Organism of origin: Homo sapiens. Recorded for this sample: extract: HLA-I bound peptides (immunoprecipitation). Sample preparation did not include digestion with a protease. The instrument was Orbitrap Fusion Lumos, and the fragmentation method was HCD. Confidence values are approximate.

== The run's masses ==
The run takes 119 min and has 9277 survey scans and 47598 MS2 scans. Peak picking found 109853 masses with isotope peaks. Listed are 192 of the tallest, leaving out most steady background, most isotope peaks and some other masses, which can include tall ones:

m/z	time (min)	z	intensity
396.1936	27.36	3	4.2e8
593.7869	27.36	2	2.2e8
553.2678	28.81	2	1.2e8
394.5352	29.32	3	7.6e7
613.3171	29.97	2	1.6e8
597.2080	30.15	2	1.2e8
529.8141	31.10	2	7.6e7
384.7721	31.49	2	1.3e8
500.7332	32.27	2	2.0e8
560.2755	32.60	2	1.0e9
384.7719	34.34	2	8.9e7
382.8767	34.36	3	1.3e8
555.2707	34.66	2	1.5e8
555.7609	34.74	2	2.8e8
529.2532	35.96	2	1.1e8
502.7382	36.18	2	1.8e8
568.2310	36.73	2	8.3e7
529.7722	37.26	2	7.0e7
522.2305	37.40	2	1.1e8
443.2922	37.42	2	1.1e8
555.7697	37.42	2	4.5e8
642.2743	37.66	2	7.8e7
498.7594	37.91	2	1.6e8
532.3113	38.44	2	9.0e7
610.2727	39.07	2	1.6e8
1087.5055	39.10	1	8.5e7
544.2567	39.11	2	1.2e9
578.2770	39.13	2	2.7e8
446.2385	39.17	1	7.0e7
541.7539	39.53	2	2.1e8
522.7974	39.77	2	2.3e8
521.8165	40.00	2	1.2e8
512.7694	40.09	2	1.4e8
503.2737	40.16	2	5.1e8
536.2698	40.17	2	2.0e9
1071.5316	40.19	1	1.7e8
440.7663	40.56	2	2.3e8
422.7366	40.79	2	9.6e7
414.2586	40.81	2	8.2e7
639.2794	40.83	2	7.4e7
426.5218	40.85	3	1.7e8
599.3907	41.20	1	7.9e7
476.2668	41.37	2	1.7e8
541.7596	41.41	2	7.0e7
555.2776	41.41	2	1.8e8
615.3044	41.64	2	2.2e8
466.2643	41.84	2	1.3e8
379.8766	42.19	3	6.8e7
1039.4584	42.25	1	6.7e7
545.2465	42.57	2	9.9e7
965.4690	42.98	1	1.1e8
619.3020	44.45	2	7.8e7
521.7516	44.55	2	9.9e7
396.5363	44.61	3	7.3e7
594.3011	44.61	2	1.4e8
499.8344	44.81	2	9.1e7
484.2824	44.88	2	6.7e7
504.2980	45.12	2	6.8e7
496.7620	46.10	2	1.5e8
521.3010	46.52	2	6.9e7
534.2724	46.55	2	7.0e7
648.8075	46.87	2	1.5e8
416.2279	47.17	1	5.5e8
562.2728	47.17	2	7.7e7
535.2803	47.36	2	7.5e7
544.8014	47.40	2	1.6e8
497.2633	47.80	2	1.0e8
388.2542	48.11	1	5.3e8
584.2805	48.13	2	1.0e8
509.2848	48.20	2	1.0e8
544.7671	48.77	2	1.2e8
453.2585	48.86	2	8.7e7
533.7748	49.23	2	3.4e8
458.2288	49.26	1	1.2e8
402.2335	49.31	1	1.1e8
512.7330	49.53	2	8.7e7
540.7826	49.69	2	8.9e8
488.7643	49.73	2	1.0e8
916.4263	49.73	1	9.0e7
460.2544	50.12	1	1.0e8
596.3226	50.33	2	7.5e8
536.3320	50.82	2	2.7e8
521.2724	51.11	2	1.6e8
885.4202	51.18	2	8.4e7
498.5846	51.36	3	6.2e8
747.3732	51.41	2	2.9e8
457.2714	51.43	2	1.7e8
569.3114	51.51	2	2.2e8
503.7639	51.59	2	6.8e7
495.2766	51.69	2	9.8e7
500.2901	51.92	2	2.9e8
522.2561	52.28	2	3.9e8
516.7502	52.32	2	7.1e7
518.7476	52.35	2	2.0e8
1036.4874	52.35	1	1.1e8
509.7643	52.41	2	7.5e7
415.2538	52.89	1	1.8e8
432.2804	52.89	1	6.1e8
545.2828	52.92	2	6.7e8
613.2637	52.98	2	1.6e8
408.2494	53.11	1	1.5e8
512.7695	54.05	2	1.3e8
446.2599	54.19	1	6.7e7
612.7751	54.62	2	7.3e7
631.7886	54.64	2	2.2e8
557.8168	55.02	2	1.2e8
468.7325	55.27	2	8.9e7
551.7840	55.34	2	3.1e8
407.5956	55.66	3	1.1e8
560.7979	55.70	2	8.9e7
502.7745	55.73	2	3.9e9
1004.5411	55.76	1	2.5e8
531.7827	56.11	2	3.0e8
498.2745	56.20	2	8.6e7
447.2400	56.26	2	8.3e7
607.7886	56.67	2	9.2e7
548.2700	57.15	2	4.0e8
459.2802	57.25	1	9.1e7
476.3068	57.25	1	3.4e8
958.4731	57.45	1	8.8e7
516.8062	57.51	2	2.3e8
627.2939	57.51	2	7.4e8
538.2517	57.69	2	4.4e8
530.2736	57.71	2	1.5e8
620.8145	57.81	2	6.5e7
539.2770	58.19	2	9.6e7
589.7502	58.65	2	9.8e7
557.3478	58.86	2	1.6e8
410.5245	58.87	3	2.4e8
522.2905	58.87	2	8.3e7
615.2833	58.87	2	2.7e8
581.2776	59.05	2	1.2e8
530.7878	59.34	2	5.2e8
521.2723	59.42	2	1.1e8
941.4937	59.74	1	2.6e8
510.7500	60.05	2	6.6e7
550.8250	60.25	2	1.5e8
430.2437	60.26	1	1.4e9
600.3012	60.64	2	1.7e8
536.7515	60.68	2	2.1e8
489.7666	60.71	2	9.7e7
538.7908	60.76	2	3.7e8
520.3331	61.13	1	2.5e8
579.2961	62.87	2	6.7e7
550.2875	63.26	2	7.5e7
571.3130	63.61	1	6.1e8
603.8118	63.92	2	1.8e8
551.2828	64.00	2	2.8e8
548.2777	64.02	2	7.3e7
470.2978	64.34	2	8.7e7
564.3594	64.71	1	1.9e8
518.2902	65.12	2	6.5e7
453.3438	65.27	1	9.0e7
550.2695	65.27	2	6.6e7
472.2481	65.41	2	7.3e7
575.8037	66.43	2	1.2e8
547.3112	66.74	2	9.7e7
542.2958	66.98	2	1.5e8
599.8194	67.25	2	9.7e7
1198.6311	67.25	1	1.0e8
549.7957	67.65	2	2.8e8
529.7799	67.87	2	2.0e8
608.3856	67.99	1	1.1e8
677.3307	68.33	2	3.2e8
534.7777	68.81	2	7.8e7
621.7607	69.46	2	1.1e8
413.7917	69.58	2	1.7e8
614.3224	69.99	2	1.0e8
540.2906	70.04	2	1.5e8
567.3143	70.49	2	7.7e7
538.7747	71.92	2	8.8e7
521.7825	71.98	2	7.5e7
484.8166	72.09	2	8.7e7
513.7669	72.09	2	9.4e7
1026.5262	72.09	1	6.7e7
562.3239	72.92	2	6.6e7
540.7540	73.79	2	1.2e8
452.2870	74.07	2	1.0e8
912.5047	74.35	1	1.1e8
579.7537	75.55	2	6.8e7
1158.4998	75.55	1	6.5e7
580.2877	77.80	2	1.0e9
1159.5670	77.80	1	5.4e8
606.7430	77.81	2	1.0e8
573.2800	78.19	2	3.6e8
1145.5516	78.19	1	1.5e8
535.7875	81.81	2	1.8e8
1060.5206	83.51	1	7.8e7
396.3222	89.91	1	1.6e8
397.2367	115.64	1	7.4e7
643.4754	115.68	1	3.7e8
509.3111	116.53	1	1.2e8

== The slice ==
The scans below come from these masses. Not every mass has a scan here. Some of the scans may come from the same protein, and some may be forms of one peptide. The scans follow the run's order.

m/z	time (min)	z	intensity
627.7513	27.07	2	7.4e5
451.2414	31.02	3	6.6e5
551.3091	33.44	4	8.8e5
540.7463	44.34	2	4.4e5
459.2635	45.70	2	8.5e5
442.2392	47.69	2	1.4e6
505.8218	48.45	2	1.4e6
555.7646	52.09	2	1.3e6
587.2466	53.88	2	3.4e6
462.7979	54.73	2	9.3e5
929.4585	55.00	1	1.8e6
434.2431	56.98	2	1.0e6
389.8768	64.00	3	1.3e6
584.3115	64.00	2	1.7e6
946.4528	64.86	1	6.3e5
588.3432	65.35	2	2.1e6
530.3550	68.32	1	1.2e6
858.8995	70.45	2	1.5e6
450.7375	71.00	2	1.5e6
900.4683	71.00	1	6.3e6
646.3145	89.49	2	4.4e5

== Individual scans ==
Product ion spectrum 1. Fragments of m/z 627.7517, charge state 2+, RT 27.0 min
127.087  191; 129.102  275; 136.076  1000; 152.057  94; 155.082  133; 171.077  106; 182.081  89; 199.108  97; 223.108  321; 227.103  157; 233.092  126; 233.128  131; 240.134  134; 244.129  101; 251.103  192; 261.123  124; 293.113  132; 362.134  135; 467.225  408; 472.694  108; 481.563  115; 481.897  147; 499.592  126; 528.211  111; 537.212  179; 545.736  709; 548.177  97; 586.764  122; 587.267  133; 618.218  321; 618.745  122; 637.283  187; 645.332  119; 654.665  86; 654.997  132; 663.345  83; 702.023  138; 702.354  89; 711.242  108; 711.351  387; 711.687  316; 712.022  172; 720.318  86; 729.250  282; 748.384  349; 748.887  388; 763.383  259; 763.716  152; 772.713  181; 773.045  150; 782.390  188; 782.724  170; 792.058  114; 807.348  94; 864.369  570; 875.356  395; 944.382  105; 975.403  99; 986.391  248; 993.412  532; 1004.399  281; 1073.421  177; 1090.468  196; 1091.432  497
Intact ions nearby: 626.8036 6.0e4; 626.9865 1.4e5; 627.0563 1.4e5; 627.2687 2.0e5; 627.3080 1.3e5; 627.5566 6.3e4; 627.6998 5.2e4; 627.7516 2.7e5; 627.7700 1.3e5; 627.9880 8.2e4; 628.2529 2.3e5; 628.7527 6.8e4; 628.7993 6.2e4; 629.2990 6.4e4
Proposed peptide: no reliable match

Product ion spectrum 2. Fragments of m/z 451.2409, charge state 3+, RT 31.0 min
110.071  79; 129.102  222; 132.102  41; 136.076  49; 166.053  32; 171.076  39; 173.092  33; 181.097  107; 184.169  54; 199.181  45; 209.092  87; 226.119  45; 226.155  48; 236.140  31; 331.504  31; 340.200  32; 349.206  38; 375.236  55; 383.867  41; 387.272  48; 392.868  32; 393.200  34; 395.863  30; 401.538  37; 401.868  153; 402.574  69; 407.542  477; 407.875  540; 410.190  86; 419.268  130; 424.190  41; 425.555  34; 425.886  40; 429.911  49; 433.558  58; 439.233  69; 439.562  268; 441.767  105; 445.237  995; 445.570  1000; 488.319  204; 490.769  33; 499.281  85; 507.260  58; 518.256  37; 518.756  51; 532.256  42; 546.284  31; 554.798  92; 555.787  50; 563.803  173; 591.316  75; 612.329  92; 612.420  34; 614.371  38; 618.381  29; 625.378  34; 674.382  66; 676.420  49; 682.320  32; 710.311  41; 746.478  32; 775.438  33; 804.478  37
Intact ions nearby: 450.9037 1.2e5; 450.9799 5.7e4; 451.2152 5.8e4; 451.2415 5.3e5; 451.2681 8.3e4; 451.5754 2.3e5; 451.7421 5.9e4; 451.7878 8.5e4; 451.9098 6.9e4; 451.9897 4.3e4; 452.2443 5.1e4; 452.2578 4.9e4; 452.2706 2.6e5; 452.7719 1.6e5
Proposed peptide: QPEDRTHTVRL (confident)
Protein: Long-chain fatty acid transport protein 5 (SLC27A5, Q9Y2P5)
Peaks accounted for:
110.071  79 "H immonium"; 129.102  222 "?"; 132.102  41 "y1"; 136.076  49 "?"; 166.053  32 "?"; 171.076  39 "?"; 173.092  33 "?"; 181.097  107 "?"; 184.169  54 "?"; 199.181  45 "?"; 209.092  87 "b2-NH3"; 226.119  45 "b2"; 226.155  48 "?"; 236.140  31 "?"; 331.504  31 "?"; 340.200  32 "?"; 349.206  38 "?"; 375.236  55 "?"; 383.867  41 "?"; 387.272  48 "y3"; 392.868  32 "?"; 393.200  34 "?"; 395.863  30 "?"; 401.538  37 "?"; 401.868  153 "?"; 402.574  69 "?"; 407.542  477 "?"; 407.875  540 "?"; 410.190  86 "?"; 419.268  130 "?"; 424.190  41 "b7-NH3^2"; 425.555  34 "?"; 425.886  40 "?"; 429.911  49 "?"; 433.558  58 "?"; 439.233  69 "THTV internal"; 439.562  268 "?"; 441.767  105 "y7^2"; 445.237  995 "precursor-H2O^3"; 445.570  1000 "precursor-NH3^3"; 488.319  204 "y4"; 490.769  33 "y8-NH3^2"; 499.281  85 "y8^2"; 507.260  58 "?"; 518.256  37 "?"; 518.756  51 "?"; 532.256  42 "?"; 546.284  31 "?"; 554.798  92 "y9-H2O^2"; 555.787  50 "?"; 563.803  173 "y9^2"; 591.316  75 "?"; 612.329  92 "y10^2"; 612.420  34 "?"; 614.371  38 "?"; 618.381  29 "?"; 625.378  34 "y5"; 674.382  66 "?"; 676.420  49 "?"; 682.320  32 "?"; 710.311  41 "b6-NH3"; 746.478  32 "?"; 775.438  33 "?"; 804.478  37 "?"

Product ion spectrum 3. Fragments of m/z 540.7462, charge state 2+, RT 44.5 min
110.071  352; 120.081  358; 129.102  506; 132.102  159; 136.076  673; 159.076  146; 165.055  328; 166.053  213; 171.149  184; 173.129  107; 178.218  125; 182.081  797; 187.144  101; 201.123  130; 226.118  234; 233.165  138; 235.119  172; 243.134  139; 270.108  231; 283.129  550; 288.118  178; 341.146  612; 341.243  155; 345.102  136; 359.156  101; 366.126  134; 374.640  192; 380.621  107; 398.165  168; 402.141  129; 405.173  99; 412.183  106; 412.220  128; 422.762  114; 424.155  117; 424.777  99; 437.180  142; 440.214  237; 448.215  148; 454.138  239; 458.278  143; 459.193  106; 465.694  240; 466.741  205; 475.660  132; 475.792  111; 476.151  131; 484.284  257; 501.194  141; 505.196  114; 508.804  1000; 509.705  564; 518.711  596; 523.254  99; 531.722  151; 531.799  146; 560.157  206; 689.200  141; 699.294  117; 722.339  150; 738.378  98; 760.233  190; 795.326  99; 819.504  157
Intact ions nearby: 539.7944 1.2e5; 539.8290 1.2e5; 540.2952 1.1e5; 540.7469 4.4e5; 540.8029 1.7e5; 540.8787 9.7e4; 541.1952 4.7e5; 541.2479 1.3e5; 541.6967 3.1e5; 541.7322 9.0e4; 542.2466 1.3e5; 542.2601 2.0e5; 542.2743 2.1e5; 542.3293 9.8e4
Proposed peptide: ASEAPQDVTY (confident)
Protein: Leukocyte immunoglobulin-like receptor subfamily B member 2 (LILRB2, Q8N423) (or a close relative)
Peaks accounted for:
110.071  352 "?"; 120.081  358 "?"; 129.102  506 "?"; 132.102  159 "?"; 136.076  673 "Y immonium"; 159.076  146 "b2"; 165.055  328 "?"; 166.053  213 "?"; 171.149  184 "?"; 173.129  107 "?"; 178.218  125 "?"; 182.081  797 "y1"; 187.144  101 "?"; 201.123  130 "?"; 226.118  234 "?"; 233.165  138 "?"; 235.119  172 "?"; 243.134  139 "?"; 270.108  231 "b3-H2O"; 283.129  550 "y2"; 288.118  178 "b3"; 341.146  612 "b4-H2O"; 341.243  155 "?"; 345.102  136 "?"; 359.156  101 "b4"; 366.126  134 "?"; 374.640  192 "?"; 380.621  107 "?"; 398.165  168 "?"; 402.141  129 "?"; 405.173  99 "?"; 412.183  106 "APQD internal"; 412.220  128 "?"; 422.762  114 "?"; 424.155  117 "?"; 424.777  99 "?"; 437.180  142 "?"; 440.214  237 "PQDV internal"; 448.215  148 "?"; 454.138  239 "?"; 458.278  143 "?"; 459.193  106 "?"; 465.694  240 "?"; 466.741  205 "?"; 475.660  132 "?"; 475.792  111 "?"; 476.151  131 "?"; 484.284  257 "?"; 501.194  141 "?"; 505.196  114 "?"; 508.804  1000 "?"; 509.705  564 "?"; 518.711  596 "?"; 523.254  99 "?"; 531.722  151 "?"; 531.799  146 "?"; 560.157  206 "?"; 689.200  141 "?"; 699.294  117 "b7"; 722.339  150 "y6"; 738.378  98 "?"; 760.233  190 "?"; 795.326  99 "?"; 819.504  157 "?"

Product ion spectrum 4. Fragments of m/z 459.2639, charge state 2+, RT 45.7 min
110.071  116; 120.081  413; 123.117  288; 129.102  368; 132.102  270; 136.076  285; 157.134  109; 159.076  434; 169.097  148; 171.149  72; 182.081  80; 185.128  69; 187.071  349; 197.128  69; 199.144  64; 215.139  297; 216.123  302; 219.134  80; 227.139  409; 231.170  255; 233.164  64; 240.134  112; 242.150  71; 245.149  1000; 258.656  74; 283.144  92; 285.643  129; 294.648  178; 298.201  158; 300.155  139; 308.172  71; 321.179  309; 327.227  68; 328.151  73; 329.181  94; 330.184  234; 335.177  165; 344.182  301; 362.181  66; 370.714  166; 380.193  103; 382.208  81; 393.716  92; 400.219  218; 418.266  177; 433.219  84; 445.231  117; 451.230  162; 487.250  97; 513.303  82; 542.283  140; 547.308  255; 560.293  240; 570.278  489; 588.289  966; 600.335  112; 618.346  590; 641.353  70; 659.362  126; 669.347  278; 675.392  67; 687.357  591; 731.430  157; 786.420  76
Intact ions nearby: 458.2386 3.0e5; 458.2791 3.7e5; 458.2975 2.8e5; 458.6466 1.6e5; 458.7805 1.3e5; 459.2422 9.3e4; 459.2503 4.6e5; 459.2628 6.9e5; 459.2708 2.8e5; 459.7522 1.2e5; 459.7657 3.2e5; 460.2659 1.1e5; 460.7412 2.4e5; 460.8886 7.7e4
Proposed peptide: ELHAHVVL (confident)
Protein: Serine/threonine-protein kinase N1 (PKN1, Q16512)
Peaks accounted for:
110.071  116 "H immonium"; 120.081  413 "?"; 123.117  288 "?"; 129.102  368 "?"; 132.102  270 "y1"; 136.076  285 "?"; 157.134  109 "?"; 159.076  434 "?"; 169.097  148 "?"; 171.149  72 "?"; 182.081  80 "?"; 185.128  69 "?"; 187.071  349 "?"; 197.128  69 "?"; 199.144  64 "?"; 215.139  297 "a2"; 216.123  302 "?"; 219.134  80 "?"; 227.139  409 "?"; 231.170  255 "y2"; 233.164  64 "?"; 240.134  112 "?"; 242.150  71 "?"; 245.149  1000 "?"; 258.656  74 "?"; 283.144  92 "?"; 285.643  129 "b5-H2O^2"; 294.648  178 "b5^2"; 298.201  158 "?"; 300.155  139 "?"; 308.172  71 "AHV internal"; 321.179  309 "?"; 327.227  68 "?"; 328.151  73 "?"; 329.181  94 "?"; 330.184  234 "?"; 335.177  165 "b6-H2O^2"; 344.182  301 "b6^2"; 362.181  66 "b3-H2O"; 370.714  166 "?"; 380.193  103 "b3"; 382.208  81 "?"; 393.716  92 "b7^2"; 400.219  218 "?"; 418.266  177 "?"; 433.219  84 "b4-H2O"; 445.231  117 "HAHV internal"; 451.230  162 "b4"; 487.250  97 "?"; 513.303  82 "?"; 542.283  140 "?"; 547.308  255 "?"; 560.293  240 "a5"; 570.278  489 "b5-H2O"; 588.289  966 "b5"; 600.335  112 "?"; 618.346  590 "?"; 641.353  70 "?"; 659.362  126 "a6"; 669.347  278 "b6-H2O"; 675.392  67 "y6"; 687.357  591 "b6"; 731.430  157 "?"; 786.420  76 "b7"

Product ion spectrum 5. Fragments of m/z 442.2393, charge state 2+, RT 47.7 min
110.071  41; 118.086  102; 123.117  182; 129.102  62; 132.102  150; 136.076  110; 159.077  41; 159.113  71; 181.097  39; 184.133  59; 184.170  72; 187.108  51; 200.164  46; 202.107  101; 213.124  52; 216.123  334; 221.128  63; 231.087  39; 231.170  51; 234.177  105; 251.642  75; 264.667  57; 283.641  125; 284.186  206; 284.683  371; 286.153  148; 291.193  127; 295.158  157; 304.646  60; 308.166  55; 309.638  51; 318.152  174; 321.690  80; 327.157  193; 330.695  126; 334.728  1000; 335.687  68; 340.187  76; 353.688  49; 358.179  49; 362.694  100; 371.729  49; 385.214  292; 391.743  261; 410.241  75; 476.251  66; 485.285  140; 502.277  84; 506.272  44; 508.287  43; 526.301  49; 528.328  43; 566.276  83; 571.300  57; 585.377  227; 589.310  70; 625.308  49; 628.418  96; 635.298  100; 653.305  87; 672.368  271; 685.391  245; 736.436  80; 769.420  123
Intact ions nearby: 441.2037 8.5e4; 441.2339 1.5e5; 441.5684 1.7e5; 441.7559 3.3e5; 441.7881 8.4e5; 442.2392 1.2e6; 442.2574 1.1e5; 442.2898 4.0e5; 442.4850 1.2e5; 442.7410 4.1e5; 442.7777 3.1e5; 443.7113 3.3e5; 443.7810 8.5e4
Proposed peptide: M(ox)PLAHSVL (confident)
Protein: Long-chain fatty acid transport protein 5 (SLC27A5, Q9Y2P5)
Peaks accounted for:
110.071  41 "H immonium"; 118.086  102 "?"; 123.117  182 "?"; 129.102  62 "?"; 132.102  150 "y1"; 136.076  110 "?"; 159.077  41 "?"; 159.113  71 "?"; 181.097  39 "b2-CH4SO"; 184.133  59 "?"; 184.170  72 "?"; 187.108  51 "?"; 200.164  46 "?"; 202.107  101 "?"; 213.124  52 "?"; 216.123  334 "?"; 221.128  63 "?"; 231.087  39 "?"; 231.170  51 "y2"; 234.177  105 "?"; 251.642  75 "?"; 264.667  57 "?"; 283.641  125 "b5^2"; 284.186  206 "?"; 284.683  371 "?"; 286.153  148 "?"; 291.193  127 "?"; 295.158  157 "?"; 304.646  60 "?"; 308.166  55 "?"; 309.638  51 "?"; 318.152  174 "b6-H2O^2"; 321.690  80 "?"; 327.157  193 "b6^2"; 330.695  126 "?"; 334.728  1000 "?"; 335.687  68 "?"; 340.187  76 "?"; 353.688  49 "?"; 358.179  49 "b3"; 362.694  100 "?"; 371.729  49 "?"; 385.214  292 "?"; 391.743  261 "?"; 410.241  75 "precursor-CH4SO^2"; 476.251  66 "?"; 485.285  140 "?"; 502.277  84 "b5-CH4SO"; 506.272  44 "?"; 508.287  43 "y5-H2O"; 526.301  49 "y5"; 528.328  43 "?"; 566.276  83 "b5"; 571.300  57 "?"; 585.377  227 "?"; 589.310  70 "b6-CH4SO"; 625.308  49 "a6"; 628.418  96 "?"; 635.298  100 "b6-H2O"; 653.305  87 "b6"; 672.368  271 "?"; 685.391  245 "?"; 736.436  80 "y7"; 769.420  123 "?"

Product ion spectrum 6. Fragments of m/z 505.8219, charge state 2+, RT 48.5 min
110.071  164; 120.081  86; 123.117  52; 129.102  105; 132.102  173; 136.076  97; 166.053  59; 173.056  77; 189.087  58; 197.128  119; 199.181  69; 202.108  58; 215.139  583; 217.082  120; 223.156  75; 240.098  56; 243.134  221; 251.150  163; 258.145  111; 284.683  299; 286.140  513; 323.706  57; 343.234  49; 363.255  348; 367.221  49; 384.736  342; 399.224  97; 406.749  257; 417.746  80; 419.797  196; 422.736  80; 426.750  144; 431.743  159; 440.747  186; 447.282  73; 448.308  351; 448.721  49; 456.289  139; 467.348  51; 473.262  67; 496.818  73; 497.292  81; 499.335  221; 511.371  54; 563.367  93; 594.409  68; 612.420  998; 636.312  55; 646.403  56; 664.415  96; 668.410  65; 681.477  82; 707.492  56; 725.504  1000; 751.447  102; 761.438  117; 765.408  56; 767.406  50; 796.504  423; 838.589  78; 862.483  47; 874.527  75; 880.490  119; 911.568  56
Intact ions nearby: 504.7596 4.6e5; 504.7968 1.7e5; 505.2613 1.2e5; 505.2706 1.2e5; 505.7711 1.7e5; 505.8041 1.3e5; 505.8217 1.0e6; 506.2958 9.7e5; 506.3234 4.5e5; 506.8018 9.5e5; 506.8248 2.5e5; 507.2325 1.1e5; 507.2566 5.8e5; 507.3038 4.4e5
Proposed peptide: DGLIIRKPV (confident)
Protein: Large ribosomal subunit protein eL19 (RPL19, P84098)
Peaks accounted for:
110.071  164 "?"; 120.081  86 "?"; 123.117  52 "?"; 129.102  105 "?"; 132.102  173 "?"; 136.076  97 "?"; 166.053  59 "?"; 173.056  77 "b2"; 189.087  58 "?"; 197.128  119 "y2-H2O"; 199.181  69 "?"; 202.108  58 "?"; 215.139  583 "y2"; 217.082  120 "?"; 223.156  75 "?"; 240.098  56 "?"; 243.134  221 "?"; 251.150  163 "?"; 258.145  111 "a3"; 284.683  299 "?"; 286.140  513 "b3"; 323.706  57 "?"; 343.234  49 "y3"; 363.255  348 "y6^2"; 367.221  49 "?"; 384.736  342 "?"; 399.224  97 "b4"; 406.749  257 "?"; 417.746  80 "?"; 419.797  196 "y7^2"; 422.736  80 "?"; 426.750  144 "?"; 431.743  159 "?"; 440.747  186 "?"; 447.282  73 "b8^2"; 448.308  351 "y8^2"; 448.721  49 "?"; 456.289  139 "?"; 467.348  51 "?"; 473.262  67 "?"; 496.818  73 "precursor-H2O^2"; 497.292  81 "?"; 499.335  221 "y4"; 511.371  54 "IIRK internal"; 563.367  93 "?"; 594.409  68 "?"; 612.420  998 "y5"; 636.312  55 "?"; 646.403  56 "?"; 664.415  96 "?"; 668.410  65 "b6"; 681.477  82 "?"; 707.492  56 "?"; 725.504  1000 "y6"; 751.447  102 "?"; 761.438  117 "?"; 765.408  56 "?"; 767.406  50 "?"; 796.504  423 "b7"; 838.589  78 "y7"; 862.483  47 "?"; 874.527  75 "?"; 880.490  119 "?"; 911.568  56 "?"

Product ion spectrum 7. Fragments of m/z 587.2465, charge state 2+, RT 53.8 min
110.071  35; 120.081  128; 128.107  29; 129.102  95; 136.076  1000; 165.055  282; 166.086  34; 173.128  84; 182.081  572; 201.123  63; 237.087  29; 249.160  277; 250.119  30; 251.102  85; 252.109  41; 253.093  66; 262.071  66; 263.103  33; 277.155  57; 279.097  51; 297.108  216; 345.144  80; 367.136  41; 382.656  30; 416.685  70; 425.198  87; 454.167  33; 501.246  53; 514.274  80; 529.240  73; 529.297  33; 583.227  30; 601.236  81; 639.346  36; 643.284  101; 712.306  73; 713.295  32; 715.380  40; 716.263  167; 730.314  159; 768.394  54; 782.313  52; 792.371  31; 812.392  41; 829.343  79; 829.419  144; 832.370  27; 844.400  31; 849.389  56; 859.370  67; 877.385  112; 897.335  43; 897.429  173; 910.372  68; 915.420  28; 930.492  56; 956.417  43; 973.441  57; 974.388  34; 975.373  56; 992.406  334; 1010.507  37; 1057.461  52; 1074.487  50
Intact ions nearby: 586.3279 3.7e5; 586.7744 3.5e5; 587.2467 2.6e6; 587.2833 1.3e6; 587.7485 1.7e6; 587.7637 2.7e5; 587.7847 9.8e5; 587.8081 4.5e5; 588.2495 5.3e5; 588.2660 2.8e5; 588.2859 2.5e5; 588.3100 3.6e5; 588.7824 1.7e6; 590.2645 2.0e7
Proposed peptide: YLDHNSFDY (confident)
Protein: Toll-like receptor 10 (TLR10, Q9BXR5)
Peaks accounted for:
110.071  35 "H immonium"; 120.081  128 "F immonium"; 128.107  29 "?"; 129.102  95 "?"; 136.076  1000 "Y immonium"; 165.055  282 "?"; 166.086  34 "?"; 173.128  84 "?"; 182.081  572 "y1"; 201.123  63 "?"; 237.087  29 "?"; 249.160  277 "a2"; 250.119  30 "?"; 251.102  85 "?"; 252.109  41 "HN internal"; 253.093  66 "DH internal"; 262.071  66 "?"; 263.103  33 "FD internal"; 277.155  57 "b2"; 279.097  51 "y2-H2O"; 297.108  216 "y2"; 345.144  80 "?"; 367.136  41 "DHN internal"; 382.656  30 "y6-H2O^2"; 416.685  70 "?"; 425.198  87 "?"; 454.167  33 "DHNS internal"; 501.246  53 "a4"; 514.274  80 "?"; 529.240  73 "b4"; 529.297  33 "?"; 583.227  30 "?"; 601.236  81 "?"; 639.346  36 "?"; 643.284  101 "b5"; 712.306  73 "b6-H2O"; 713.295  32 "b6-NH3"; 715.380  40 "?"; 716.263  167 "?"; 730.314  159 "b6"; 768.394  54 "?"; 782.313  52 "y6"; 792.371  31 "?"; 812.392  41 "?"; 829.343  79 "?"; 829.419  144 "?"; 832.370  27 "?"; 844.400  31 "?"; 849.389  56 "a7"; 859.370  67 "b7-H2O"; 877.385  112 "b7"; 897.335  43 "y7"; 897.429  173 "?"; 910.372  68 "?"; 915.420  28 "?"; 930.492  56 "?"; 956.417  43 "?"; 973.441  57 "?"; 974.388  34 "?"; 975.373  56 "?"; 992.406  334 "b8"; 1010.507  37 "?"; 1057.461  52 "?"; 1074.487  50 "?"

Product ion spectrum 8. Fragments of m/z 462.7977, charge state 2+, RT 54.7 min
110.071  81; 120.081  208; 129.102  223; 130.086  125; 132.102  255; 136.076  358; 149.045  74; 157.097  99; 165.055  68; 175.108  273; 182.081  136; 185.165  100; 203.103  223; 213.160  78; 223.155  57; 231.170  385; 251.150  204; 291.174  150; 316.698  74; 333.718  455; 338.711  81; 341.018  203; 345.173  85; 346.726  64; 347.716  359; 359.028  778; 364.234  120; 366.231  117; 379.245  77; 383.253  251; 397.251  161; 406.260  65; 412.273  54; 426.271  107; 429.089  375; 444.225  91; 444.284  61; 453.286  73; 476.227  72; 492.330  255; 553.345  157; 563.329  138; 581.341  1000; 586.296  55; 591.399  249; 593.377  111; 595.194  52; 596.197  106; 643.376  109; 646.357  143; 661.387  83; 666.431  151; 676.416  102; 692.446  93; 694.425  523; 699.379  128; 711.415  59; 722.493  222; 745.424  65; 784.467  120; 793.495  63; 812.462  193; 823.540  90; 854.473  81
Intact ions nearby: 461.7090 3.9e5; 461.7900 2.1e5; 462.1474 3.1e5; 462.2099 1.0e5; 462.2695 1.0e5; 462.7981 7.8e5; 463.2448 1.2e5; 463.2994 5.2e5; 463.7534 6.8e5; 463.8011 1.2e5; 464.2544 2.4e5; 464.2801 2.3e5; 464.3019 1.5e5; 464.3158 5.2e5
Proposed peptide: TTKLHIVL (confident)
Protein: Toll-like receptor 10 (TLR10, Q9BXR5)
Peaks accounted for:
110.071  81 "H immonium"; 120.081  208 "?"; 129.102  223 "?"; 130.086  125 "?"; 132.102  255 "y1"; 136.076  358 "?"; 149.045  74 "?"; 157.097  99 "?"; 165.055  68 "?"; 175.108  273 "a2"; 182.081  136 "?"; 185.165  100 "?"; 203.103  223 "b2"; 213.160  78 "y2-H2O"; 223.155  57 "?"; 231.170  385 "y2"; 251.150  204 "?"; 291.174  150 "b5^2"; 316.698  74 "?"; 333.718  455 "?"; 338.711  81 "b6-H2O^2"; 341.018  203 "?"; 345.173  85 "?"; 346.726  64 "?"; 347.716  359 "b6^2"; 359.028  778 "?"; 364.234  120 "LHI internal"; 366.231  117 "?"; 379.245  77 "KLH internal"; 383.253  251 "?"; 397.251  161 "b7^2"; 406.260  65 "?"; 412.273  54 "y7^2"; 426.271  107 "b4-H2O"; 429.089  375 "?"; 444.225  91 "?"; 444.284  61 "b4"; 453.286  73 "?"; 476.227  72 "?"; 492.330  255 "KLHI internal"; 553.345  157 "a5"; 563.329  138 "b5-H2O"; 581.341  1000 "b5"; 586.296  55 "?"; 591.399  249 "?"; 593.377  111 "?"; 595.194  52 "?"; 596.197  106 "?"; 643.376  109 "?"; 646.357  143 "?"; 661.387  83 "?"; 666.431  151 "a6"; 676.416  102 "b6-H2O"; 692.446  93 "?"; 694.425  523 "b6"; 699.379  128 "?"; 711.415  59 "?"; 722.493  222 "y6"; 745.424  65 "?"; 784.467  120 "?"; 793.495  63 "b7"; 812.462  193 "?"; 823.540  90 "y7"; 854.473  81 "?"

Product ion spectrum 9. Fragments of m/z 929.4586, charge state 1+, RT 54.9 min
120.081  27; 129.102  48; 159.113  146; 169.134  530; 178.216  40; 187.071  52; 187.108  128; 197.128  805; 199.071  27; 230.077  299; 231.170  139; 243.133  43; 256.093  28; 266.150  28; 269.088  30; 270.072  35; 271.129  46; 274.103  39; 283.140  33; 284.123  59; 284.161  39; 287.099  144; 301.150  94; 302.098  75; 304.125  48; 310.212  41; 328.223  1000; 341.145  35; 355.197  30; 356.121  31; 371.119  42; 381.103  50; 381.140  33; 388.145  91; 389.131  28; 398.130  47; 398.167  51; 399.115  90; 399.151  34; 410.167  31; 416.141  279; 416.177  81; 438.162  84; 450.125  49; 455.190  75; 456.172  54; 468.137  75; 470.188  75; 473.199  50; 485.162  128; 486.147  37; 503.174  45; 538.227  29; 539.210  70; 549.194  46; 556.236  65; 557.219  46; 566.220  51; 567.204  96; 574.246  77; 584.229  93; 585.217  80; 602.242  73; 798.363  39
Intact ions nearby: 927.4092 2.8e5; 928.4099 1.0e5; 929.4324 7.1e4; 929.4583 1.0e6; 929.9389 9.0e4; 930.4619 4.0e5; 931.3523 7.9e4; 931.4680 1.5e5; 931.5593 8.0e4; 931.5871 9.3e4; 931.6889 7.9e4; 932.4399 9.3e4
Proposed peptide: SVNDGEPVL (confident)
Protein: E3 ubiquitin-protein ligase NEURL1B (NEURL1B, A8MQ27)
Peaks accounted for:
120.081  27 "?"; 129.102  48 "?"; 159.113  146 "a2"; 169.134  530 "?"; 178.216  40 "?"; 187.071  52 "?"; 187.108  128 "b2"; 197.128  805 "?"; 199.071  27 "?"; 230.077  299 "?"; 231.170  139 "y2"; 243.133  43 "?"; 256.093  28 "?"; 266.150  28 "?"; 269.088  30 "?"; 270.072  35 "?"; 271.129  46 "?"; 274.103  39 "?"; 283.140  33 "?"; 284.123  59 "GEP internal"; 284.161  39 "?"; 287.099  144 "NDG internal"; 301.150  94 "b3"; 302.098  75 "DGE internal"; 304.125  48 "?"; 310.212  41 "y3-H2O"; 328.223  1000 "y3"; 341.145  35 "?"; 355.197  30 "?"; 356.121  31 "?"; 371.119  42 "?"; 381.103  50 "?"; 381.140  33 "?"; 388.145  91 "?"; 389.131  28 "?"; 398.130  47 "?"; 398.167  51 "b4-H2O"; 399.115  90 "?"; 399.151  34 "b4-NH3"; 410.167  31 "?"; 416.141  279 "NDGE internal"; 416.177  81 "b4"; 438.162  84 "?"; 450.125  49 "?"; 455.190  75 "b5-H2O"; 456.172  54 "b5-NH3"; 468.137  75 "?"; 470.188  75 "?"; 473.199  50 "b5"; 485.162  128 "?"; 486.147  37 "?"; 503.174  45 "?"; 538.227  29 "?"; 539.210  70 "?"; 549.194  46 "?"; 556.236  65 "?"; 557.219  46 "?"; 566.220  51 "?"; 567.204  96 "?"; 574.246  77 "a6"; 584.229  93 "b6-H2O"; 585.217  80 "b6-NH3"; 602.242  73 "b6"; 798.363  39 "b8"

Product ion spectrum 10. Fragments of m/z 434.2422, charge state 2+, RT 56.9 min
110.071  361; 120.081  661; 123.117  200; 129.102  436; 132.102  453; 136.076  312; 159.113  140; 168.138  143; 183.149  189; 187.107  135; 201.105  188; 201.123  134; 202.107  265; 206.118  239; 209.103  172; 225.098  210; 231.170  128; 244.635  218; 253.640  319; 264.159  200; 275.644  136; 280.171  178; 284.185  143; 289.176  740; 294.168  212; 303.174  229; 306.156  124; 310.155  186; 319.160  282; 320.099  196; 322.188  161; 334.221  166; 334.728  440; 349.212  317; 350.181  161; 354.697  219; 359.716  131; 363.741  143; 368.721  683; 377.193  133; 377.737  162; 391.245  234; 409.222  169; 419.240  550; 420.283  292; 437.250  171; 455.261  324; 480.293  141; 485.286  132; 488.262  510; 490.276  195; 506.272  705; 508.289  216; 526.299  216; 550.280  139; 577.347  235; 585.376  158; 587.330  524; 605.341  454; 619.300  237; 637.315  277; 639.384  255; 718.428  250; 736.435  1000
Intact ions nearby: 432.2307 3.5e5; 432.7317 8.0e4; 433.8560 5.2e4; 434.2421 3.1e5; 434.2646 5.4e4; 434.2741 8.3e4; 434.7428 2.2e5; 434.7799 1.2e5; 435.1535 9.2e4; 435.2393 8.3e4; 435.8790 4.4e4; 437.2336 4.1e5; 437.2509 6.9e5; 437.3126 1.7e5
Compared with scan 5, the neutral mass is about 15.99 Da lighter. Recurring here: that scan's y1, y2, y5 and y7. Moved by the same mass, divided by the ion's charge: that scan's b5 to 550.280, b5^2 to 275.644, b6 to 637.315, b6^2 to 319.160.
Proposed peptide: MPLAHSVL (confident)
Protein: Long-chain fatty acid transport protein 5 (SLC27A5, Q9Y2P5)
Peaks accounted for:
110.071  361 "H immonium"; 120.081  661 "?"; 123.117  200 "?"; 129.102  436 "?"; 132.102  453 "y1"; 136.076  312 "?"; 159.113  140 "?"; 168.138  143 "?"; 183.149  189 "?"; 187.107  135 "?"; 201.105  188 "a2"; 201.123  134 "?"; 202.107  265 "?"; 206.118  239 "?"; 209.103  172 "?"; 225.098  210 "?"; 231.170  128 "y2"; 244.635  218 "?"; 253.640  319 "?"; 264.159  200 "?"; 275.644  136 "b5^2"; 280.171  178 "?"; 284.185  143 "?"; 289.176  740 "?"; 294.168  212 "?"; 303.174  229 "?"; 306.156  124 "?"; 310.155  186 "b6-H2O^2"; 319.160  282 "b6^2"; 320.099  196 "?"; 322.188  161 "LAH internal"; 334.221  166 "?"; 334.728  440 "?"; 349.212  317 "?"; 350.181  161 "?"; 354.697  219 "?"; 359.716  131 "y7-H2O^2"; 363.741  143 "?"; 368.721  683 "y7^2"; 377.193  133 "?"; 377.737  162 "?"; 391.245  234 "?"; 409.222  169 "LAHS internal"; 419.240  550 "PLAH internal"; 420.283  292 "?"; 437.250  171 "y4-H2O"; 455.261  324 "y4"; 480.293  141 "?"; 485.286  132 "?"; 488.262  510 "?"; 490.276  195 "?"; 506.272  705 "PLAHS internal"; 508.289  216 "y5-H2O"; 526.299  216 "y5"; 550.280  139 "b5"; 577.347  235 "?"; 585.376  158 "?"; 587.330  524 "?"; 605.341  454 "PLAHSV internal"; 619.300  237 "b6-H2O"; 637.315  277 "b6"; 639.384  255 "y6"; 718.428  250 "y7-H2O"; 736.435  1000 "y7"

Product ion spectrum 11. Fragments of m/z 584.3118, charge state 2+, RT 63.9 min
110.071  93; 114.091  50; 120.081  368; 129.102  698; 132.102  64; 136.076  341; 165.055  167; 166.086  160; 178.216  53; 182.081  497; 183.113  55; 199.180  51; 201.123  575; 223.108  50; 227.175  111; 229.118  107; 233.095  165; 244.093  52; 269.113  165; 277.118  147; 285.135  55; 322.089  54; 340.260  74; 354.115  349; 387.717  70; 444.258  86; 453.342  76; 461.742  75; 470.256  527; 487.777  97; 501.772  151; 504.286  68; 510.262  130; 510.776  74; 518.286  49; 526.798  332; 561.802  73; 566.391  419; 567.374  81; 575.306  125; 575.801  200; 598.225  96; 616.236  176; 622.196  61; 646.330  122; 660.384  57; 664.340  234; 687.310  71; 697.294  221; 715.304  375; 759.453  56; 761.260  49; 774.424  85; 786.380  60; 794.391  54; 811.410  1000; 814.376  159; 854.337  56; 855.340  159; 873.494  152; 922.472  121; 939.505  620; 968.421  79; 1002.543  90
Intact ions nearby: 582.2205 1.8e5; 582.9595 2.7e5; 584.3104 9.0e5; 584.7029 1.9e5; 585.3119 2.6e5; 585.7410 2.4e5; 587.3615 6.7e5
Proposed peptide: DLKFRVNEF (confident)
Protein: Lethal(3)malignant brain tumor-like protein 3 (L3MBTL3, Q96JM7)
Peaks accounted for:
110.071  93 "?"; 114.091  50 "?"; 120.081  368 "F immonium"; 129.102  698 "?"; 132.102  64 "?"; 136.076  341 "?"; 165.055  167 "?"; 166.086  160 "y1"; 178.216  53 "?"; 182.081  497 "?"; 183.113  55 "?"; 199.180  51 "?"; 201.123  575 "a2"; 223.108  50 "?"; 227.175  111 "?"; 229.118  107 "b2"; 233.095  165 "?"; 244.093  52 "NE internal"; 269.113  165 "?"; 277.118  147 "y2-H2O"; 285.135  55 "?"; 322.089  54 "?"; 340.260  74 "?"; 354.115  349 "?"; 387.717  70 "?"; 444.258  86 "?"; 453.342  76 "?"; 461.742  75 "y7-NH3^2"; 470.256  527 "y7^2"; 487.777  97 "?"; 501.772  151 "b8^2"; 504.286  68 "b4"; 510.262  130 "?"; 510.776  74 "?"; 518.286  49 "y8-NH3^2"; 526.798  332 "y8^2"; 561.802  73 "?"; 566.391  419 "?"; 567.374  81 "?"; 575.306  125 "precursor-H2O^2"; 575.801  200 "precursor-NH3^2"; 598.225  96 "?"; 616.236  176 "?"; 622.196  61 "?"; 646.330  122 "y5-H2O"; 660.384  57 "b5"; 664.340  234 "y5"; 687.310  71 "?"; 697.294  221 "?"; 715.304  375 "?"; 759.453  56 "b6"; 761.260  49 "?"; 774.424  85 "?"; 786.380  60 "?"; 794.391  54 "y6-NH3"; 811.410  1000 "y6"; 814.376  159 "?"; 854.337  56 "?"; 855.340  159 "?"; 873.494  152 "b7"; 922.472  121 "y7-NH3"; 939.505  620 "y7"; 968.421  79 "?"; 1002.543  90 "b8"

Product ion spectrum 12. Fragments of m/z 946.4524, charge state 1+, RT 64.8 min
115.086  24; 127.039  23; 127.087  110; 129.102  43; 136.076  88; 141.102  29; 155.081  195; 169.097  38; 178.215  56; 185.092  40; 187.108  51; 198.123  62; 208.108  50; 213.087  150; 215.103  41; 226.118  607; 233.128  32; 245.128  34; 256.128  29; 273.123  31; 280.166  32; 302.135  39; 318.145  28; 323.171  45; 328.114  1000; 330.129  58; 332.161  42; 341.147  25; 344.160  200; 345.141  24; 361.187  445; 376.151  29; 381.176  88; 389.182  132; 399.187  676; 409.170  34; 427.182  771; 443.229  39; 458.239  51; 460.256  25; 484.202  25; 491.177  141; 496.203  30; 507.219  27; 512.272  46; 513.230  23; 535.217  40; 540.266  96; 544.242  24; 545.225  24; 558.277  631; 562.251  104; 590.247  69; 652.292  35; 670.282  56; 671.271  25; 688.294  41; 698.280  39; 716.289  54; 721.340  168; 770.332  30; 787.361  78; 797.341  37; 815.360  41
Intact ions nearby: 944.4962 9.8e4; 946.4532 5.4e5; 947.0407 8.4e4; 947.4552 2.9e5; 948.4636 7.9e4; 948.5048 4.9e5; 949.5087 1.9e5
Proposed peptide: GPAYPDDVL (confident)
Protein: Nuclear factor of activated T-cells, cytoplasmic 2 (NFATC2, Q13469)
Peaks accounted for:
115.086  24 "?"; 127.039  23 "?"; 127.087  110 "a2"; 129.102  43 "?"; 136.076  88 "Y immonium"; 141.102  29 "?"; 155.081  195 "b2"; 169.097  38 "?"; 178.215  56 "?"; 185.092  40 "?"; 187.108  51 "?"; 198.123  62 "a3"; 208.108  50 "?"; 213.087  150 "?"; 215.103  41 "?"; 226.118  607 "b3"; 233.128  32 "?"; 245.128  34 "?"; 256.128  29 "?"; 273.123  31 "?"; 280.166  32 "?"; 302.135  39 "?"; 318.145  28 "?"; 323.171  45 "?"; 328.114  1000 "PDD internal"; 330.129  58 "DDV internal"; 332.161  42 "PAY internal"; 341.147  25 "?"; 344.160  200 "?"; 345.141  24 "?"; 361.187  445 "a4"; 376.151  29 "YPD internal"; 381.176  88 "?"; 389.182  132 "b4"; 399.187  676 "?"; 409.170  34 "?"; 427.182  771 "PDDV internal"; 443.229  39 "?"; 458.239  51 "?"; 460.256  25 "?"; 484.202  25 "?"; 491.177  141 "YPDD internal"; 496.203  30 "?"; 507.219  27 "?"; 512.272  46 "?"; 513.230  23 "?"; 535.217  40 "?"; 540.266  96 "y5-H2O"; 544.242  24 "PAYPD internal"; 545.225  24 "?"; 558.277  631 "y5"; 562.251  104 "?"; 590.247  69 "?"; 652.292  35 "?"; 670.282  56 "?"; 671.271  25 "?"; 688.294  41 "a7"; 698.280  39 "b7-H2O"; 716.289  54 "b7"; 721.340  168 "y6"; 770.332  30 "?"; 787.361  78 "a8"; 797.341  37 "b8-H2O"; 815.360  41 "b8"

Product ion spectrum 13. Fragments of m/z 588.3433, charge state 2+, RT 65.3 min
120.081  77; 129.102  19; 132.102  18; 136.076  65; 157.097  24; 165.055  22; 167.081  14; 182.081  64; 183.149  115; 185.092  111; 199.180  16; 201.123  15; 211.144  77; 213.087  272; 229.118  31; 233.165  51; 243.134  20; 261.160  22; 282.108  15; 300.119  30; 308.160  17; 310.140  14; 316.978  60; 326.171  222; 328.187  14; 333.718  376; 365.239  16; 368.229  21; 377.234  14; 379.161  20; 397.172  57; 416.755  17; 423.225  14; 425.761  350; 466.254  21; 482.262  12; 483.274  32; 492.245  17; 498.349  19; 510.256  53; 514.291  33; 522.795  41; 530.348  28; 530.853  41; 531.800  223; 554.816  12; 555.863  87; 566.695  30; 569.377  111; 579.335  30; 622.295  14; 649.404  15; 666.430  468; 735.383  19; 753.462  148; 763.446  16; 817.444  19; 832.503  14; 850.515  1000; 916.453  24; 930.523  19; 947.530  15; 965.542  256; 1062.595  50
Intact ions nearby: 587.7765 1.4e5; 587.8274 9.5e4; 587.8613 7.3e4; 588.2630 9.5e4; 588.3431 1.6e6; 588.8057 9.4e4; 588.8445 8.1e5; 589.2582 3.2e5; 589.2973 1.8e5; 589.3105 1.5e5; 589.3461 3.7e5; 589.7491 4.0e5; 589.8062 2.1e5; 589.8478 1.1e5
Proposed peptide: LPDPSPPARLL (confident)
Protein: E3 ubiquitin-protein ligase NEURL1B (NEURL1B, A8MQ27)
Peaks accounted for:
120.081  77 "?"; 129.102  19 "?"; 132.102  18 "y1"; 136.076  65 "?"; 157.097  24 "PS-CO internal"; 165.055  22 "?"; 167.081  14 "PS-H2O internal"; 182.081  64 "?"; 183.149  115 "a2"; 185.092  111 "PS internal"; 199.180  16 "?"; 201.123  15 "?"; 211.144  77 "b2"; 213.087  272 "PD internal"; 229.118  31 "?"; 233.165  51 "?"; 243.134  20 "?"; 261.160  22 "?"; 282.108  15 "DPS-H2O internal"; 300.119  30 "DPS internal"; 308.160  17 "b3-H2O"; 310.140  14 "PDP internal"; 316.978  60 "?"; 326.171  222 "b3"; 328.187  14 "?"; 333.718  376 "y6^2"; 365.239  16 "?"; 368.229  21 "y7-H2O^2"; 377.234  14 "y7^2"; 379.161  20 "?"; 397.172  57 "PDPS internal"; 416.755  17 "y8-H2O^2"; 423.225  14 "b4"; 425.761  350 "y8^2"; 466.254  21 "b9^2"; 482.262  12 "a5"; 483.274  32 "y9^2"; 492.245  17 "b5-H2O"; 498.349  19 "?"; 510.256  53 "b5"; 514.291  33 "?"; 522.795  41 "b10^2"; 530.348  28 "?"; 530.853  41 "?"; 531.800  223 "y10^2"; 554.816  12 "?"; 555.863  87 "?"; 566.695  30 "?"; 569.377  111 "y5"; 579.335  30 "precursor-H2O^2"; 622.295  14 "?"; 649.404  15 "y6-NH3"; 666.430  468 "y6"; 735.383  19 "?"; 753.462  148 "y7"; 763.446  16 "?"; 817.444  19 "?"; 832.503  14 "y8-H2O"; 850.515  1000 "y8"; 916.453  24 "?"; 930.523  19 "?"; 947.530  15 "y9-H2O"; 965.542  256 "y9"; 1062.595  50 "y10"

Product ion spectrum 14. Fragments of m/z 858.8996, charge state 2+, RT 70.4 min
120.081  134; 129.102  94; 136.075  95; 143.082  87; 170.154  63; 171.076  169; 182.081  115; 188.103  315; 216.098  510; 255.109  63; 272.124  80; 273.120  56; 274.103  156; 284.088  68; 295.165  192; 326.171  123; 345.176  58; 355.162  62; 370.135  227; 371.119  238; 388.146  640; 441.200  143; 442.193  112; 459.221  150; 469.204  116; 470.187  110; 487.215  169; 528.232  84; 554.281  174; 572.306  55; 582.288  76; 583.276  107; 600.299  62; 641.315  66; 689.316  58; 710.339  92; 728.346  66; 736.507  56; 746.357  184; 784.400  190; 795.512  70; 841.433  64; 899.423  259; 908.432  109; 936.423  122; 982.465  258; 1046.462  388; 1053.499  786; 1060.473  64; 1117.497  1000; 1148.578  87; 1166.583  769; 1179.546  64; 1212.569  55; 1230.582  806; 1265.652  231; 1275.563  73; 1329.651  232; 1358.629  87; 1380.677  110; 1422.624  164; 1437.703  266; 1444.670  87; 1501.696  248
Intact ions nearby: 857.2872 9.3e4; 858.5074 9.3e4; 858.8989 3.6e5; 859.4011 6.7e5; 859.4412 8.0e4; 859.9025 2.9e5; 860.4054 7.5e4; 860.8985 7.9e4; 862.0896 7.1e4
Proposed peptide: NTGDVLAM(ox)DREGFLY (confident)
Protein: Long-chain fatty acid transport protein 5 (SLC27A5, Q9Y2P5)
Peaks accounted for:
120.081  134 "F immonium"; 129.102  94 "?"; 136.075  95 "Y immonium"; 143.082  87 "?"; 170.154  63 "?"; 171.076  169 "?"; 182.081  115 "y1"; 188.103  315 "a2"; 216.098  510 "b2"; 255.109  63 "b3-H2O"; 272.124  80 "GDV internal"; 273.120  56 "b3"; 274.103  156 "TGD internal"; 284.088  68 "?"; 295.165  192 "y2"; 326.171  123 "?"; 345.176  58 "?"; 355.162  62 "?"; 370.135  227 "b4-H2O"; 371.119  238 "b4-NH3"; 388.146  640 "b4"; 441.200  143 "?"; 442.193  112 "?"; 459.221  150 "a5"; 469.204  116 "b5-H2O"; 470.187  110 "b5-NH3"; 487.215  169 "b5"; 528.232  84 "?"; 554.281  174 "?"; 572.306  55 "a6"; 582.288  76 "b6-H2O"; 583.276  107 "b6-NH3"; 600.299  62 "b6"; 641.315  66 "?"; 689.316  58 "?"; 710.339  92 "?"; 728.346  66 "?"; 736.507  56 "?"; 746.357  184 "?"; 784.400  190 "y6"; 795.512  70 "?"; 841.433  64 "?"; 899.423  259 "y7"; 908.432  109 "?"; 936.423  122 "?"; 982.465  258 "y8-CH4SO"; 1046.462  388 "y8"; 1053.499  786 "y9-CH4SO"; 1060.473  64 "?"; 1117.497  1000 "y9"; 1148.578  87 "?"; 1166.583  769 "y10-CH4SO"; 1179.546  64 "?"; 1212.569  55 "y10-H2O"; 1230.582  806 "y10"; 1265.652  231 "y11-CH4SO"; 1275.563  73 "b12"; 1329.651  232 "y11"; 1358.629  87 "b13-CH4SO"; 1380.677  110 "y12-CH4SO"; 1422.624  164 "b13"; 1437.703  266 "y13-CH4SO"; 1444.670  87 "y12"; 1501.696  248 "y13"

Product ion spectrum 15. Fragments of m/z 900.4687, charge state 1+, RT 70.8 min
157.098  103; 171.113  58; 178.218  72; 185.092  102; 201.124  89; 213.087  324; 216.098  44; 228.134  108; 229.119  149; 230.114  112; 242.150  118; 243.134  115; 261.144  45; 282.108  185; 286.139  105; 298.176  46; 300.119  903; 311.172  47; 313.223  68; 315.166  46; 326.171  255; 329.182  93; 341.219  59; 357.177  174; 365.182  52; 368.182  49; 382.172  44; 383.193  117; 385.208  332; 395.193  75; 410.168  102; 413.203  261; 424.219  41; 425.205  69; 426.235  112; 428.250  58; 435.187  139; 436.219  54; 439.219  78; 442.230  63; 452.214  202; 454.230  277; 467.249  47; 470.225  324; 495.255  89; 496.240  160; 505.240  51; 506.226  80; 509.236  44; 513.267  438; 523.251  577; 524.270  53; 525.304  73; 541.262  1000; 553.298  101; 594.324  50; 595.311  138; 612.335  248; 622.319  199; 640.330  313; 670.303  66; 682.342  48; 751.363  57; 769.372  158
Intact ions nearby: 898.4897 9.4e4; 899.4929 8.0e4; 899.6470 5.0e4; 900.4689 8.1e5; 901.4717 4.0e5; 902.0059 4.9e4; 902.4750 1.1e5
Proposed peptide: SPDLGAVEL (confident)
Protein: Serine/threonine-protein kinase N1 (PKN1, Q16512)
Peaks accounted for:
157.098  103 "a2"; 171.113  58 "LG internal"; 178.218  72 "?"; 185.092  102 "b2"; 201.124  89 "DL-CO internal"; 213.087  324 "PD internal"; 216.098  44 "?"; 228.134  108 "GAV internal"; 229.119  149 "DL internal"; 230.114  112 "?"; 242.150  118 "LGA internal"; 243.134  115 "y2-H2O"; 261.144  45 "y2"; 282.108  185 "?"; 286.139  105 "DLG internal"; 298.176  46 "?"; 300.119  903 "b3"; 311.172  47 "?"; 313.223  68 "?"; 315.166  46 "?"; 326.171  255 "PDL internal"; 329.182  93 "?"; 341.219  59 "LGAV internal"; 357.177  174 "DLGA internal"; 365.182  52 "?"; 368.182  49 "?"; 382.172  44 "?"; 383.193  117 "PDLG internal"; 385.208  332 "a4"; 395.193  75 "b4-H2O"; 410.168  102 "?"; 413.203  261 "b4"; 424.219  41 "?"; 425.205  69 "?"; 426.235  112 "?"; 428.250  58 "?"; 435.187  139 "?"; 436.219  54 "?"; 439.219  78 "?"; 442.230  63 "a5"; 452.214  202 "b5-H2O"; 454.230  277 "PDLGA internal"; 467.249  47 "?"; 470.225  324 "b5"; 495.255  89 "?"; 496.240  160 "?"; 505.240  51 "?"; 506.226  80 "?"; 509.236  44 "?"; 513.267  438 "a6"; 523.251  577 "b6-H2O"; 524.270  53 "?"; 525.304  73 "?"; 541.262  1000 "b6"; 553.298  101 "PDLGAV internal"; 594.324  50 "?"; 595.311  138 "?"; 612.335  248 "a7"; 622.319  199 "b7-H2O"; 640.330  313 "b7"; 670.303  66 "?"; 682.342  48 "?"; 751.363  57 "b8-H2O"; 769.372  158 "b8"

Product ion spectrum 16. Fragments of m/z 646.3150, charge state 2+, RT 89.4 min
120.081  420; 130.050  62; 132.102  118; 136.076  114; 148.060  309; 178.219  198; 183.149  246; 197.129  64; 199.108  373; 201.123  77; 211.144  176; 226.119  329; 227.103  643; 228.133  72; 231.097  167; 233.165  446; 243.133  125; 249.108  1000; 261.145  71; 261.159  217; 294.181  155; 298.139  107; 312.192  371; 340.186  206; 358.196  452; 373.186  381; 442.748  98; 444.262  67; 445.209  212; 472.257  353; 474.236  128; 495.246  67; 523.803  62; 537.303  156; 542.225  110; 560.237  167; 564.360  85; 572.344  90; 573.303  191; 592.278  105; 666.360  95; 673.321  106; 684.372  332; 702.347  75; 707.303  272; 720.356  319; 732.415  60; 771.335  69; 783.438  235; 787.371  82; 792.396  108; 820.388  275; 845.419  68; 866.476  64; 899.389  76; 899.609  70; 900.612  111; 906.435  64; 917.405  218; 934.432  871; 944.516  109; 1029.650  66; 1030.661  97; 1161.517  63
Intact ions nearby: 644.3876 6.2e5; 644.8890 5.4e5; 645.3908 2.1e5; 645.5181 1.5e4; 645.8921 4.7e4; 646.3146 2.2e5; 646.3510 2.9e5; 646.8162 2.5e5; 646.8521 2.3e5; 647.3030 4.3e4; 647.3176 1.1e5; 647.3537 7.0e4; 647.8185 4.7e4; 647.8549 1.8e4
Proposed peptide: FPAEFDLNPEL (confident)
Protein: RAS guanyl-releasing protein 2 (RASGRP2, Q7LDG7)
Peaks accounted for:
120.081  420 "F immonium"; 130.050  62 "?"; 132.102  118 "y1"; 136.076  114 "?"; 148.060  309 "?"; 178.219  198 "?"; 183.149  246 "?"; 197.129  64 "?"; 199.108  373 "?"; 201.123  77 "?"; 211.144  176 "?"; 226.119  329 "?"; 227.103  643 "?"; 228.133  72 "?"; 231.097  167 "?"; 233.165  446 "?"; 243.133  125 "y2-H2O"; 249.108  1000 "?"; 261.145  71 "y2"; 261.159  217 "?"; 294.181  155 "?"; 298.139  107 "PAE internal"; 312.192  371 "?"; 340.186  206 "y3-H2O"; 358.196  452 "y3"; 373.186  381 "?"; 442.748  98 "?"; 444.262  67 "?"; 445.209  212 "b4"; 472.257  353 "?"; 474.236  128 "?"; 495.246  67 "?"; 523.803  62 "?"; 537.303  156 "?"; 542.225  110 "?"; 560.237  167 "PAEFD internal"; 564.360  85 "?"; 572.344  90 "?"; 573.303  191 "?"; 592.278  105 "b5"; 666.360  95 "?"; 673.321  106 "PAEFDL internal"; 684.372  332 "?"; 702.347  75 "?"; 707.303  272 "b6"; 720.356  319 "?"; 732.415  60 "?"; 771.335  69 "?"; 783.438  235 "?"; 787.371  82 "?"; 792.396  108 "a7"; 820.388  275 "b7"; 845.419  68 "?"; 866.476  64 "?"; 899.389  76 "?"; 899.609  70 "?"; 900.612  111 "?"; 906.435  64 "a8"; 917.405  218 "b8-NH3"; 934.432  871 "b8"; 944.516  109 "?"; 1029.650  66 "?"; 1030.661  97 "?"; 1161.517  63 "?"

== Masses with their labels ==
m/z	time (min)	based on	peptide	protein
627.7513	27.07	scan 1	unlabelled	-
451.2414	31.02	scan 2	QPEDRTHTVRL	SLC27A5
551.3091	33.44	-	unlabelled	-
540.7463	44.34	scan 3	ASEAPQDVTY	LILRB2 (or a close relative)
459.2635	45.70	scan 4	ELHAHVVL	PKN1
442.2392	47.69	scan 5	M(ox)PLAHSVL	SLC27A5
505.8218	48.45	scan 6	DGLIIRKPV	RPL19
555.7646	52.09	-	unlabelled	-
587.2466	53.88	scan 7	YLDHNSFDY	TLR10
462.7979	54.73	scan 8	TTKLHIVL	TLR10
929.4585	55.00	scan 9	SVNDGEPVL	NEURL1B
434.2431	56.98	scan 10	MPLAHSVL	SLC27A5
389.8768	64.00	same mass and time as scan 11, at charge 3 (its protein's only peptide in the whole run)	DLKFRVNEF	L3MBTL3 (rests on one peptide)
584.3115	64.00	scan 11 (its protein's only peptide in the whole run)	DLKFRVNEF	L3MBTL3 (rests on one peptide)
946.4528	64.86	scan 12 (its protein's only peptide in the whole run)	GPAYPDDVL	NFATC2 (rests on one peptide)
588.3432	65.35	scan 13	LPDPSPPARLL	NEURL1B
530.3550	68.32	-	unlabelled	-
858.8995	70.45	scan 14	NTGDVLAM(ox)DREGFLY	SLC27A5
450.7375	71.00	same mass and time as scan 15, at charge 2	SPDLGAVEL	PKN1
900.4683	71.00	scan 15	SPDLGAVEL	PKN1
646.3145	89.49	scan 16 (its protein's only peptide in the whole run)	FPAEFDLNPEL	RASGRP2 (rests on one peptide)

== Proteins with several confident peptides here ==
- Scans 2, 5, 10 and 14: 3 peptides of Long-chain fatty acid transport protein 5 (SLC27A5, Q9Y2P5). These scans cover residues 211-218, 395-405 and 532-546 of its 690 residues.
- Scans 4 and 15: 2 peptides of Serine/threonine-protein kinase N1 (PKN1, Q16512). These scans cover residues 93-100 and 205-213 of its 942 residues.
- Scans 7 and 8: 2 peptides of Toll-like receptor 10 (TLR10, Q9BXR5). These scans cover residues 190-197 and 286-294 of its 811 residues.
- Scans 9 and 13: 2 peptides of E3 ubiquitin-protein ligase NEURL1B (NEURL1B, A8MQ27). These scans cover residues 9-19 and 157-165 of its 555 residues.